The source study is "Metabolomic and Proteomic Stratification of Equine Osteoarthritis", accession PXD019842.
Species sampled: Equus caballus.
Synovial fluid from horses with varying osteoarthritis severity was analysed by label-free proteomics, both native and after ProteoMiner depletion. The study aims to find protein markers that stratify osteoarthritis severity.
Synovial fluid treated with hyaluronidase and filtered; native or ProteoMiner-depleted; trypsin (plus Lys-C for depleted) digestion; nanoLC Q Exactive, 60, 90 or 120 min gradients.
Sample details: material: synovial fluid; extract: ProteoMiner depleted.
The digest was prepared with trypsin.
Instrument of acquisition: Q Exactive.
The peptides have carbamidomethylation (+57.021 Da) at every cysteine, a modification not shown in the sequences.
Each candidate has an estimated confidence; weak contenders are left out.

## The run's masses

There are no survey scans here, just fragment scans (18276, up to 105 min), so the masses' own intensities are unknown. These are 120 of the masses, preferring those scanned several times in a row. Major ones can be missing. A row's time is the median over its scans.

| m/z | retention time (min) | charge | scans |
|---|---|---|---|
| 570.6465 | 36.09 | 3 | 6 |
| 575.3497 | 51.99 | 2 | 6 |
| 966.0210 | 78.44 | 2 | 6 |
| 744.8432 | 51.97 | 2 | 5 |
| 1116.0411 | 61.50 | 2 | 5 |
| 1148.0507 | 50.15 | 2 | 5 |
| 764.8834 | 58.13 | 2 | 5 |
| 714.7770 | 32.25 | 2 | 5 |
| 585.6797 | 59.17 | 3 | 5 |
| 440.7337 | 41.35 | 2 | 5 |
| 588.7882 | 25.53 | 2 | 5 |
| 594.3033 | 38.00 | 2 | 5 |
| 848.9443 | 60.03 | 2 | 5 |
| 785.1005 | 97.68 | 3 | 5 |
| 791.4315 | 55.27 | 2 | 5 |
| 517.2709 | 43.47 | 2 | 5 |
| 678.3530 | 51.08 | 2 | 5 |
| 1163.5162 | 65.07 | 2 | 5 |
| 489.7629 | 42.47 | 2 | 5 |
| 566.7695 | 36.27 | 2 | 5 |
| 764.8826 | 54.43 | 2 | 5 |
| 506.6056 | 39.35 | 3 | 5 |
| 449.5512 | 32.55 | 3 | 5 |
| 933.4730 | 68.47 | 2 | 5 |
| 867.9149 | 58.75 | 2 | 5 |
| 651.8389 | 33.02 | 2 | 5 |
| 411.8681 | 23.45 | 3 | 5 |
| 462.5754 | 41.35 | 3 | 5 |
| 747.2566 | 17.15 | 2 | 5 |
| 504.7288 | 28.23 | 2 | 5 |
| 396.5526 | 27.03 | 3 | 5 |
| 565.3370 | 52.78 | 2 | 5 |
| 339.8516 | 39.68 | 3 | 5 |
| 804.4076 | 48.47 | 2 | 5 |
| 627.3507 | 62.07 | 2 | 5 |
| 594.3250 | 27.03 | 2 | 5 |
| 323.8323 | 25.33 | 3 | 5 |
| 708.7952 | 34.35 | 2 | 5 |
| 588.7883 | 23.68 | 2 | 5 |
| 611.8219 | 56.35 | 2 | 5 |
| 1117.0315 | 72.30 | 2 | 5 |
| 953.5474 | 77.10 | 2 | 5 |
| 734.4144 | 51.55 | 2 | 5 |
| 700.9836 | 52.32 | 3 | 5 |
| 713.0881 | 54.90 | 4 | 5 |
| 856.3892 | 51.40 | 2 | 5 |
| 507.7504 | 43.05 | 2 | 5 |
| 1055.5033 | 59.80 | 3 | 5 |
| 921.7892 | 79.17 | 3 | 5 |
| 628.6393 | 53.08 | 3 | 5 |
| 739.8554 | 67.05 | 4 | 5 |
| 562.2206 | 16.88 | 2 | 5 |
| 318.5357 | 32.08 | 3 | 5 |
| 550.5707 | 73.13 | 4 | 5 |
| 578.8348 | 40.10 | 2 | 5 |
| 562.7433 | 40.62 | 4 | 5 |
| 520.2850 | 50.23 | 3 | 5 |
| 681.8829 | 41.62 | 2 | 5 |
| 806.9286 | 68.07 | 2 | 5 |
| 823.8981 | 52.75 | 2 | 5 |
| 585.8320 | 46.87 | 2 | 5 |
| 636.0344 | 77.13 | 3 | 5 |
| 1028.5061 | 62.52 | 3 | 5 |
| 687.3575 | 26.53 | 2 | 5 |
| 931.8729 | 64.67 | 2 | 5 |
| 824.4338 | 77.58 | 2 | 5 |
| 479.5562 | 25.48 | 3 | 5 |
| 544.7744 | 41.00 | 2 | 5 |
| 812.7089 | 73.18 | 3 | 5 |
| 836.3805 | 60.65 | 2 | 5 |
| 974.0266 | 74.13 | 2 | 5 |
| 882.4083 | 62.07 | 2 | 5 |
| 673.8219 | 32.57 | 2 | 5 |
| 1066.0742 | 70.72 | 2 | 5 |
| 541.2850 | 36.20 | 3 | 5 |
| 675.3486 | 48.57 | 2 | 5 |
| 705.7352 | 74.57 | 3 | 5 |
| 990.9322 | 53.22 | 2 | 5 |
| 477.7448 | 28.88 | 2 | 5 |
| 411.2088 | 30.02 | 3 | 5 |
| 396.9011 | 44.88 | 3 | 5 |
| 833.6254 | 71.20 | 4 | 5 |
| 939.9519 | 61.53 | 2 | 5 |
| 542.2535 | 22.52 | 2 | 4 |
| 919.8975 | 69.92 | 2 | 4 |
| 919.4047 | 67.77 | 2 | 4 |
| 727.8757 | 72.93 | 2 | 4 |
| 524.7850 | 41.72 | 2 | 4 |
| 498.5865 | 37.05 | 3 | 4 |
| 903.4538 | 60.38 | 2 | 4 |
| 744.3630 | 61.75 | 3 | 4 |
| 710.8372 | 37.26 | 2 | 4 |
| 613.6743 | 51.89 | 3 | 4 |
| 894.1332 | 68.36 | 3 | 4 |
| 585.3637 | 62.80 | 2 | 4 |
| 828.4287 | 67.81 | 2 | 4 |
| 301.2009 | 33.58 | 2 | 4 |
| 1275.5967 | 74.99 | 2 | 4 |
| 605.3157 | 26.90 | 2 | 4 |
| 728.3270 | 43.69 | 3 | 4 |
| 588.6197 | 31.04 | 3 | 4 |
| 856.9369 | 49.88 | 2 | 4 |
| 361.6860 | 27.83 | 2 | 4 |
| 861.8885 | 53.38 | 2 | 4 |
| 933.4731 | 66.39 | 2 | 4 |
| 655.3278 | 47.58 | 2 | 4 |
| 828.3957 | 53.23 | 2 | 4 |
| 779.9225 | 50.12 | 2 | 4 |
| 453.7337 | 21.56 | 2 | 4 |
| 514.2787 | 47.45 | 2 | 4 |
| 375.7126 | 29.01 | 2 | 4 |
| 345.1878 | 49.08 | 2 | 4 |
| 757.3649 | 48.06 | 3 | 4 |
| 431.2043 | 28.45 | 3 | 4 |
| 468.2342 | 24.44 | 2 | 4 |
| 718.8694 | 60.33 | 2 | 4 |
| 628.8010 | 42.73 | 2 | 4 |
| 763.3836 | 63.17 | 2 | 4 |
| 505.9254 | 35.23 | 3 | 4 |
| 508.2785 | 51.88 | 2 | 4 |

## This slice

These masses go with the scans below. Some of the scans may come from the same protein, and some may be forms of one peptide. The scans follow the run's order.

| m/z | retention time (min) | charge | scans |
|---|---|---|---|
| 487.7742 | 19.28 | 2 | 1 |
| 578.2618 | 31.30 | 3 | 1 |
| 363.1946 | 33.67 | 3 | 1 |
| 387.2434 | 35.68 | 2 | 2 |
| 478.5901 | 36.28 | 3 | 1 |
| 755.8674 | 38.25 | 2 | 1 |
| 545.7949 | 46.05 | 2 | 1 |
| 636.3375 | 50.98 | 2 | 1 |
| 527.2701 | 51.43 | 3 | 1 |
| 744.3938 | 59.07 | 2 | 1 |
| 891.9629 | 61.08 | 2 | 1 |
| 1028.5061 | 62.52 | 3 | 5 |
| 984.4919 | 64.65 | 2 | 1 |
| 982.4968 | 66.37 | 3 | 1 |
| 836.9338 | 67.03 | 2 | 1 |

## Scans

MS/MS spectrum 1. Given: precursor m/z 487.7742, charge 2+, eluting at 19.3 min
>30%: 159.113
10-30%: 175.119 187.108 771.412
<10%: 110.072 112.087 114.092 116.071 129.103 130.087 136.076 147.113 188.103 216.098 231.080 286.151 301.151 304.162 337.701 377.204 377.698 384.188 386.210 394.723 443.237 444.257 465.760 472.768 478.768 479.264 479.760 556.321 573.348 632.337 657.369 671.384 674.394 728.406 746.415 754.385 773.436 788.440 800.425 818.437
ID: SVNTLRER - 99%
Explained peaks:
  112.087 R-NH3 immonium
  159.113 a2
  175.119 y1
  187.108 b2
  188.103 NT-CO internal
  216.098 NT internal
  286.151 y2-H2O
  301.151 b3
  304.162 y2
  337.701 y5++
  384.188 b4-H2O
  386.210 y6-NH3++
  394.723 y6++
  443.237 y3-NH3
  444.257 y7++
  478.768 prec-H2O++
  479.264 prec-NH3++
  556.321 y4-NH3
  573.348 y4
  657.369 y5-NH3
  671.384 b6
  674.394 y5
  771.412 y6-NH3
  788.440 y6
  800.425 b7

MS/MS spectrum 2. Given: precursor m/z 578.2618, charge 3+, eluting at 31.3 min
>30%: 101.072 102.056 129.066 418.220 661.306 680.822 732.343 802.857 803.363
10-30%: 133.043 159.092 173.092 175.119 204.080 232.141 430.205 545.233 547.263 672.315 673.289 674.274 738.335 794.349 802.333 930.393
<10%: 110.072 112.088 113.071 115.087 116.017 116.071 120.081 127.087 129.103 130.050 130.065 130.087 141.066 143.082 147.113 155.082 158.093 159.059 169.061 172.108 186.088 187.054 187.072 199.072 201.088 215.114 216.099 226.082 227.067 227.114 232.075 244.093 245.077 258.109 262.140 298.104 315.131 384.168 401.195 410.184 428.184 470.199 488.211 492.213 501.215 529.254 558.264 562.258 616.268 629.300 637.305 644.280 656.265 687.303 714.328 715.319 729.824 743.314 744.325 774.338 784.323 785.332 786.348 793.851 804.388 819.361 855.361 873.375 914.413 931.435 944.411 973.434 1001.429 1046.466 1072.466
ID: GAEDSRADQAANEWGR - 99%
Explained peaks:
  101.072 a2
  102.056 E immonium
  112.088 R-NH3 immonium
  115.087 AA-CO internal
  129.066 b2
  143.082 AA internal
  158.093 y1-NH3
  159.092 W immonium
  173.092 AE-CO internal
  175.119 y1
  186.088 AN internal
  187.072 AD internal
  201.088 AE internal
  215.114 y2-NH3
  216.099 DQ-CO internal
  227.067 ED-H2O internal
  232.141 y2
  244.093 DQ internal
  245.077 ED internal
  258.109 b3
  315.131 ADQ internal
  401.195 y3-NH3
  418.220 y3
  430.205 DSRA internal
  488.211 EDSR internal
  492.213 b10-H2O++
  501.215 b10++
  529.254 y4-H2O
  547.263 y4
  616.268 b6
  637.305 y11++
  644.280 y5-NH3
  661.306 y5
  672.315 y12-NH3++
  680.822 y12++
  687.303 b7
  714.328 y6-H2O
  715.319 y6-NH3
  729.824 y13-NH3++
  732.343 y6
  738.335 y13++
  774.338 a8
  784.323 b8-H2O
  786.348 y7-NH3
  793.851 y14-H2O++
  794.349 y14-NH3++
  802.333 b8
  802.857 y14++
  803.363 y14++ isotope
  914.413 y8-NH3
  930.393 b9
  931.435 y8
  973.434 a10
  1001.429 b10
  1046.466 y9
  1072.466 b11

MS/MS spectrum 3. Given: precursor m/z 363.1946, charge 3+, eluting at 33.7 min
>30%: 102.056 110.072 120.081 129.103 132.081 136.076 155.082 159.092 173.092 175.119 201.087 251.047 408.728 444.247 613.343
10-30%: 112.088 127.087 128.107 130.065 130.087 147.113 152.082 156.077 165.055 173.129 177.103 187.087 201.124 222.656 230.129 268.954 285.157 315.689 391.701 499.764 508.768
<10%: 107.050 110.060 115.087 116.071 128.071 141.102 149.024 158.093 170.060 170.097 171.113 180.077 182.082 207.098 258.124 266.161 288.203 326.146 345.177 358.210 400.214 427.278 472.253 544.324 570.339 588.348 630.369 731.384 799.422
ID: AEAWGERLR - 99%
Explained peaks:
  102.056 E immonium
  112.088 R-NH3 immonium
  158.093 y1-NH3
  159.092 W immonium
  173.092 a2
  175.119 y1
  201.087 b2
  222.656 y3++
  288.203 y2
  315.689 y5++
  400.214 y6-NH3++
  408.728 y6++
  427.278 y3-NH3
  444.247 y7++
  499.764 y8-H2O++
  508.768 y8++
  613.343 y5-NH3
  630.369 y5
  799.422 y6-NH3

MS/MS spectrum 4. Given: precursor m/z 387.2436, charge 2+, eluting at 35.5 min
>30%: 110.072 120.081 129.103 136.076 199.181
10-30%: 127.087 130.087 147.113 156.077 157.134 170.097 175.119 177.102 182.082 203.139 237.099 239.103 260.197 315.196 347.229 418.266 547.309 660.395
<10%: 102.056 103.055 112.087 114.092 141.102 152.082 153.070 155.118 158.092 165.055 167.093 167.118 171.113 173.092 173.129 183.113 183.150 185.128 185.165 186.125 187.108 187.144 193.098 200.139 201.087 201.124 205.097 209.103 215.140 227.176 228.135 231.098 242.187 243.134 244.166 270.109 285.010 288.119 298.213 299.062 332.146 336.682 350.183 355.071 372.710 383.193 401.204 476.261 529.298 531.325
ID: LLEASLK - 99%
Explained peaks:
  102.056 E immonium
  129.103 y1-H2O
  130.087 y1-NH3
  147.113 y1
  199.181 a2
  201.124 y4-NH3++
  227.176 b2
  242.187 y2-H2O
  260.197 y2
  270.109 EAS-H2O internal
  288.119 EAS internal
  347.229 y3
  401.204 LEAS internal
  418.266 y4
  529.298 y5-H2O
  547.309 y5
  660.395 y6

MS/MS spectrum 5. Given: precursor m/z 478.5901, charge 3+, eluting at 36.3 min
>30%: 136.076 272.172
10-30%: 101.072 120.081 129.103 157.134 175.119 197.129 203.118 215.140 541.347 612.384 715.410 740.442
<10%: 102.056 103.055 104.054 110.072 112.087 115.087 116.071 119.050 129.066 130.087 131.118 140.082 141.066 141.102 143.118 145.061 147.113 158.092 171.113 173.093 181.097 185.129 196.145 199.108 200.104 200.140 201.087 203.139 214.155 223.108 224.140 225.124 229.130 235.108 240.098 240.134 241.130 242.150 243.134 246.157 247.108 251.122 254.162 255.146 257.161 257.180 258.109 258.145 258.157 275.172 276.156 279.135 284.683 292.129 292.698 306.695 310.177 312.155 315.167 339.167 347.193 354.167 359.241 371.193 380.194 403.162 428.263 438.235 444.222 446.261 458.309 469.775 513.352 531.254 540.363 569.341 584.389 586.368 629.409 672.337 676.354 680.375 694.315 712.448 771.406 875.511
ID: TRIGLAQYSGDPR - 99%
Explained peaks:
  101.072 Q immonium
  112.087 R-NH3 immonium
  136.076 Y immonium
  143.118 IG-CO internal
  145.061 SG internal
  157.134 LA-CO internal
  158.092 y1-NH3
  171.113 IG internal
  175.119 y1
  185.129 LA internal
  200.104 AQ internal
  241.130 b2-NH3
  242.150 GLA internal
  254.162 y2-H2O
  255.146 y2-NH3
  258.157 b2
  272.172 y2
  292.129 QY internal
  306.695 b6++
  428.263 b4
  444.222 y4
  513.352 a5
  531.254 y5
  541.347 b5
  584.389 a6
  612.384 b6
  694.315 y6
  712.448 a7
  740.442 b7

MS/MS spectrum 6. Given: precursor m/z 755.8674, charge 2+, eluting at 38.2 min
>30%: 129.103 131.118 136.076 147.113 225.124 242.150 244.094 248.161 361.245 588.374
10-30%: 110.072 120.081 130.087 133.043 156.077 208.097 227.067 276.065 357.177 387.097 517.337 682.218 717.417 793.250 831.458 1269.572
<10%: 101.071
ID: IQDCYNEAGVITK - 99%
Explained peaks:
  101.071 Q immonium
  129.103 y1-H2O
  130.087 y1-NH3
  133.043 C(cam) immonium
  136.076 Y immonium
  147.113 y1
  225.124 b2-NH3
  242.150 b2
  244.094 QD internal
  248.161 y2
  276.065 DC internal
  357.177 b3
  361.245 y3
  517.337 y5
  588.374 y6
  717.417 y7
  831.458 y8
  1269.572 y11

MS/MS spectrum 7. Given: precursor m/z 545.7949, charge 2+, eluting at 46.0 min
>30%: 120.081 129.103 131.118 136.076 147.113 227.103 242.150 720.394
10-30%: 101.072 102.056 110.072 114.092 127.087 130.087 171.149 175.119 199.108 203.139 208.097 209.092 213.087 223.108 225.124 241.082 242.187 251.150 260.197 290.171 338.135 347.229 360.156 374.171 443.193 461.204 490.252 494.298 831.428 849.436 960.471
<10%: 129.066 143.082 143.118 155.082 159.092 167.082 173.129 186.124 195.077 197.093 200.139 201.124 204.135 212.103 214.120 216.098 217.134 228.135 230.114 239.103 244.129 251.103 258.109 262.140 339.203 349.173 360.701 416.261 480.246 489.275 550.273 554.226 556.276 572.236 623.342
ID: LQEPEFSIK - 99%
Explained peaks:
  101.072 Q immonium
  102.056 E immonium
  120.081 F immonium
  129.103 y1-H2O
  130.087 y1-NH3
  147.113 y1
  225.124 b2-NH3
  242.150 b2
  242.187 y2-H2O
  260.197 y2
  347.229 y3
  360.701 y6++
  374.171 PEF internal
  461.204 PEFS internal
  480.246 y8-H2O++
  494.298 y4
  623.342 y5
  720.394 y6
  831.428 y7-H2O
  849.436 y7
  960.471 y8-NH3

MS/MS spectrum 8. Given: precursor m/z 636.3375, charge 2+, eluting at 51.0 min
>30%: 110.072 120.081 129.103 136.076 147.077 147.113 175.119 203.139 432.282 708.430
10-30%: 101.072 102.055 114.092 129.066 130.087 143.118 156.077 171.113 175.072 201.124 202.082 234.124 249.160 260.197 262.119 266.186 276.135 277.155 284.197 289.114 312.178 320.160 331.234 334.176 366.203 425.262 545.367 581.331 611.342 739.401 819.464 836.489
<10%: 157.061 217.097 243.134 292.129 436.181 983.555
ID: SSNFQYITALK - 99%
Explained peaks:
  101.072 Q immonium
  120.081 F immonium
  129.103 y1-H2O
  130.087 y1-NH3
  136.076 Y immonium
  147.077 a2
  147.113 y1
  157.061 b2-H2O
  175.072 b2
  202.082 SN internal
  234.124 NF-CO internal
  249.160 YI-CO internal
  260.197 y2
  262.119 NF internal
  276.135 FQ internal
  277.155 YI internal
  289.114 b3
  292.129 QY internal
  331.234 y3
  432.282 y4
  436.181 b4
  545.367 y5
  708.430 y6
  819.464 y7-NH3
  836.489 y7
  983.555 y8

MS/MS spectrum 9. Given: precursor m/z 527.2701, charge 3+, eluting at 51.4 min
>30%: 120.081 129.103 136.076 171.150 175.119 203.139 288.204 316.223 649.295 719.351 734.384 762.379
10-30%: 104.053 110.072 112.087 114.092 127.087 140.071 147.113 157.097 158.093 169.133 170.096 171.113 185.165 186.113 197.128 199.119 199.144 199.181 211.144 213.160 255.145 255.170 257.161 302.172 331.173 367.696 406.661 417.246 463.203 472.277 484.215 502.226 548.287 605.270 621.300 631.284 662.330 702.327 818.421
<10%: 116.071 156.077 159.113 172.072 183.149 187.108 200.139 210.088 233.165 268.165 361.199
ID: EDRTFLVGNMEIR - 99%
Explained peaks:
  104.053 M immonium
  112.087 R-NH3 immonium
  120.081 F immonium
  129.103 VG-CO internal
  157.097 VG internal
  158.093 y1-NH3
  172.072 GN internal
  175.119 y1
  185.165 LV-CO internal
  213.160 LV internal
  288.204 y2
  417.246 y3
  484.215 b4-H2O
  502.226 b4
  548.287 y4
  621.300 a5
  631.284 b5-H2O
  649.295 b5
  662.330 y5
  702.327 y6-NH3
  719.351 y6
  734.384 a6
  762.379 b6
  818.421 y7

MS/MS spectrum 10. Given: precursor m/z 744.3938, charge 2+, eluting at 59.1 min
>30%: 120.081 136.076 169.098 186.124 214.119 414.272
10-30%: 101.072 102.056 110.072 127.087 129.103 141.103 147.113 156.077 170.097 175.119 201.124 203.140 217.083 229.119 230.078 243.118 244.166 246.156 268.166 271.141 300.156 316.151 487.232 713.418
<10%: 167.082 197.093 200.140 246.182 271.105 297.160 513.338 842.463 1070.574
ID: NVGFDIEAEVPAVK - 99%
Explained peaks:
  102.056 E immonium
  120.081 F immonium
  129.103 y1-H2O
  141.103 PA-CO internal
  147.113 y1
  169.098 PA internal
  186.124 a2
  197.093 b2-NH3
  201.124 DI-CO internal
  214.119 b2
  229.119 DI internal
  246.182 y2
  268.166 VPA internal
  271.141 b3
  300.156 AEV internal
  414.272 y4
  513.338 y5
  713.418 y7
  842.463 y8
  1070.574 y10

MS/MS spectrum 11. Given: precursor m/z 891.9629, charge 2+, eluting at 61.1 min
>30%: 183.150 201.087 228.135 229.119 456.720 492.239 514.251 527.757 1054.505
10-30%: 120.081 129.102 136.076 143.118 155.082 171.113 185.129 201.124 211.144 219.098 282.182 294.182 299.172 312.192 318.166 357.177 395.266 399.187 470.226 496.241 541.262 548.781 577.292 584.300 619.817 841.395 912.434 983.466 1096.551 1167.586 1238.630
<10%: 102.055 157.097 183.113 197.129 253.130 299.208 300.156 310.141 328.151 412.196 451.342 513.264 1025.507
ID: LAPITSDPTEAAAVGAVEA - 99%
Explained peaks:
  102.055 E immonium
  185.129 b2
  201.087 y2-H2O
  219.098 y2
  228.135 AVG internal
  282.182 b3
  294.182 PIT-H2O internal
  299.172 AAVG internal
  300.156 y3-H2O
  310.141 PTE-H2O internal
  312.192 PIT internal
  318.166 y3
  328.151 PTE internal
  357.177 GAVE internal
  395.266 b4
  399.187 PTEA internal
  470.226 PTEAA internal
  514.251 PITSD internal
  541.262 PTEAAA internal
  1025.507 b10
  1096.551 b11
  1167.586 b12
  1238.630 b13

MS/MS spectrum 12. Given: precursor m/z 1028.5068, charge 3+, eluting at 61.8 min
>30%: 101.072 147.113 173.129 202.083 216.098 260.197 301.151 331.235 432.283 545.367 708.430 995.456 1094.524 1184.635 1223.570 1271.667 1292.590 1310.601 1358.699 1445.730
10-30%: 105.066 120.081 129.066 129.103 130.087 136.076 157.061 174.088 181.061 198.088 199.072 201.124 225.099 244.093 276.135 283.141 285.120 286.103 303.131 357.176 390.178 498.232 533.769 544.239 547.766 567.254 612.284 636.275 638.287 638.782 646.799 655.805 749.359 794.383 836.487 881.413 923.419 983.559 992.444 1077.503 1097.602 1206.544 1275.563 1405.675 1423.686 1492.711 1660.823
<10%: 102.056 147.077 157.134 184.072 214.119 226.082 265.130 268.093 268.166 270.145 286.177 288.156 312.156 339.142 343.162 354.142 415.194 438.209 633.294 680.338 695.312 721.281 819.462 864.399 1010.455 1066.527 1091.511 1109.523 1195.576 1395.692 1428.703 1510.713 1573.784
Relative to scan 8, the neutral mass is about 1811.84 Da heavier. Recurring here: scan 8's y1, y2, y3, y4, y5, y6, y7 and y8.
ID: NSVNELSHNVESISQSSSSNFQYITALK - 99%
Explained peaks:
  101.072 Q immonium
  102.056 E immonium
  120.081 F immonium
  129.103 y1-H2O
  130.087 y1-NH3
  136.076 Y immonium
  147.113 y1
  173.129 LS-CO internal
  174.088 a2
  184.072 b2-H2O
  198.088 SQ-H2O internal
  201.124 LS internal
  202.083 b2
  214.119 VN internal
  216.098 SQ internal
  225.099 SH internal
  226.082 NE-H2O internal
  244.093 NE internal
  260.197 y2
  268.166 ITA-H2O internal
  270.145 SIS-H2O internal
  276.135 FQ internal
  283.141 b3-H2O
  285.120 SQS-H2O internal
  286.177 ITA internal
  288.156 SIS internal
  301.151 b3
  303.131 SQS internal
  331.235 y3
  339.142 SHN internal
  343.162 VNE internal
  357.176 NEL internal
  390.178 NFQ internal
  415.194 b4
  432.283 y4
  438.209 SHNV internal
  498.232 b9++
  544.239 b5
  545.367 y5
  547.766 b10++
  612.284 b11++
  646.799 b12-H2O++
  655.805 b12++
  708.430 y6
  819.462 y7-NH3
  836.487 y7
  881.413 b8
  983.559 y8
  995.456 b9
  1066.527 a10
  1077.503 b10-NH3
  1094.524 b10
  1097.602 y9
  1184.635 y10
  1195.576 a11
  1206.544 b11-NH3
  1223.570 b11
  1271.667 y11
  1292.590 b12-H2O
  1310.601 b12
  1358.699 y12
  1395.692 a13
  1405.675 b13-H2O
  1423.686 b13
  1428.703 y13-NH3
  1445.730 y13
  1492.711 b14-H2O
  1510.713 b14
  1573.784 y14
  1660.823 y15

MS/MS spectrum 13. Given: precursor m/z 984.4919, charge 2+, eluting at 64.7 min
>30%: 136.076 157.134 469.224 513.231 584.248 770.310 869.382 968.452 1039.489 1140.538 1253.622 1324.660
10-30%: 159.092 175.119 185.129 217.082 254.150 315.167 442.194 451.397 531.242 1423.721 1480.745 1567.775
ID: AISESGVALTAVVADDYMR - 99%
Explained peaks:
  136.076 Y immonium
  157.134 a2
  175.119 y1
  185.129 b2
  217.082 SE internal
  254.150 b3-H2O
  315.167 SGVA internal
  469.224 y3
  584.248 y4
  770.310 y6
  869.382 y7
  968.452 y8
  1039.489 y9
  1140.538 y10
  1253.622 y11
  1324.660 y12
  1423.721 y13
  1480.745 y14
  1567.775 y15

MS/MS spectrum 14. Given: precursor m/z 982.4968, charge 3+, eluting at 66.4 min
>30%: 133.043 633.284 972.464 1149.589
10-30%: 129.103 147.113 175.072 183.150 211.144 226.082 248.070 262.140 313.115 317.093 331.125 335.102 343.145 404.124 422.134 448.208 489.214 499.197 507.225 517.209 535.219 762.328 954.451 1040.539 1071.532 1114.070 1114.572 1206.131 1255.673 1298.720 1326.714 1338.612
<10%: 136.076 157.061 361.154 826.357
ID: SSCSLIAFNSDRPGVLGIVPLEGQGEDK - 99%
Explained peaks:
  129.103 y1-H2O
  133.043 C(cam) immonium
  147.113 y1
  157.061 b2-H2O
  175.072 b2
  183.150 PL-CO internal
  211.144 PL internal
  248.070 SC internal
  262.140 y2
  317.093 b3-H2O
  335.102 b3
  343.145 CSL-H2O internal
  361.154 CSL internal
  404.124 b4-H2O
  422.134 b4
  448.208 y4
  507.225 a5
  517.209 b5-H2O
  535.219 b5
  633.284 y6
  762.328 y7
  954.451 y9-H2O
  972.464 y9
  1040.539 y20++
  1071.532 y10
  1114.070 y21++
  1114.572 y21++ isotope
  1149.589 y22++
  1206.131 y23++
  1338.612 b12

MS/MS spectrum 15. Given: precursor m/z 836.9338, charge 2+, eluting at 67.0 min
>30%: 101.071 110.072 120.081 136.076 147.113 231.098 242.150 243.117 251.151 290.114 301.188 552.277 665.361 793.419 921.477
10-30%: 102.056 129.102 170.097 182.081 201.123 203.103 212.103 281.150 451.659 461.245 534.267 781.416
ID: HLDSVLQQLQTEVY - 99%
Explained peaks:
  101.071 Q immonium
  102.056 E immonium
  110.072 H immonium
  136.076 Y immonium
  182.081 y1
  203.103 TE-CO internal
  231.098 TE internal
  242.150 LQ internal
  251.151 b2
  281.150 y2
  461.245 b8++
  534.267 b5-H2O
  552.277 b5
  665.361 b6
  793.419 b7
  921.477 b8

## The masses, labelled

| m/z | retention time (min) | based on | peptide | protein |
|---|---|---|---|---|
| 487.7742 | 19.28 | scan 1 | SVNTLRER | APOE |
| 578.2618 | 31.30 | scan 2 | GAEDSRADQAANEWGR | SAA1 |
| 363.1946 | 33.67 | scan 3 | AEAWGERLR | APOE |
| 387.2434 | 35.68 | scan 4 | LLEASLK | Carboxylic ester hydrolase (A0A9L0SFT5) |
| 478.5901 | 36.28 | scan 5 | TRIGLAQYSGDPR | COL14A1 |
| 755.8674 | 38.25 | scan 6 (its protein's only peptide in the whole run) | IQDCYNEAGVITK | Major allergen I polypeptide chain 2-like (A0A9L0QWX5) (rests on one peptide) |
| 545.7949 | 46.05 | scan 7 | LQEPEFSIK | HNMT |
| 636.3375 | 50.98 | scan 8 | SSNFQYITALK | FGB |
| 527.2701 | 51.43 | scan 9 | EDRTFLVGNMEIR | CILP |
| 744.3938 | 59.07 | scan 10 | NVGFDIEAEVPAVK | CCT8 |
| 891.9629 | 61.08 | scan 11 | LAPITSDPTEAAAVGAVEA | PKM |
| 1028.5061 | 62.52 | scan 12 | NSVNELSHNVESISQSSSSNFQYITALK | FGB |
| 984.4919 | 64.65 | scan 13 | AISESGVALTAVVADDYMR | Carboxylic ester hydrolase (A0A9L0SFT5) |
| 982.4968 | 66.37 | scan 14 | SSCSLIAFNSDRPGVLGIVPLEGQGEDK | CORO7 |
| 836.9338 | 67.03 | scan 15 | HLDSVLQQLQTEVY | IGFBP6 |

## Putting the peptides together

- Scans 1 and 3: 2 peptides of Apolipoprotein E (APOE, F6VBP9). These scans cover residues 188-195 and 218-226 of its 303 residues.
- Scans 4 and 13: 2 peptides of Carboxylic ester hydrolase (LOC100050685, A0A9L0SFT5). These scans cover residues 244-262 and 294-300 of its 550 residues.
- Scans 8 and 12: 2 peptides of Fibrinogen beta chain (FGB, F6PH38). These scans cover residues 129-156 of its 495 residues.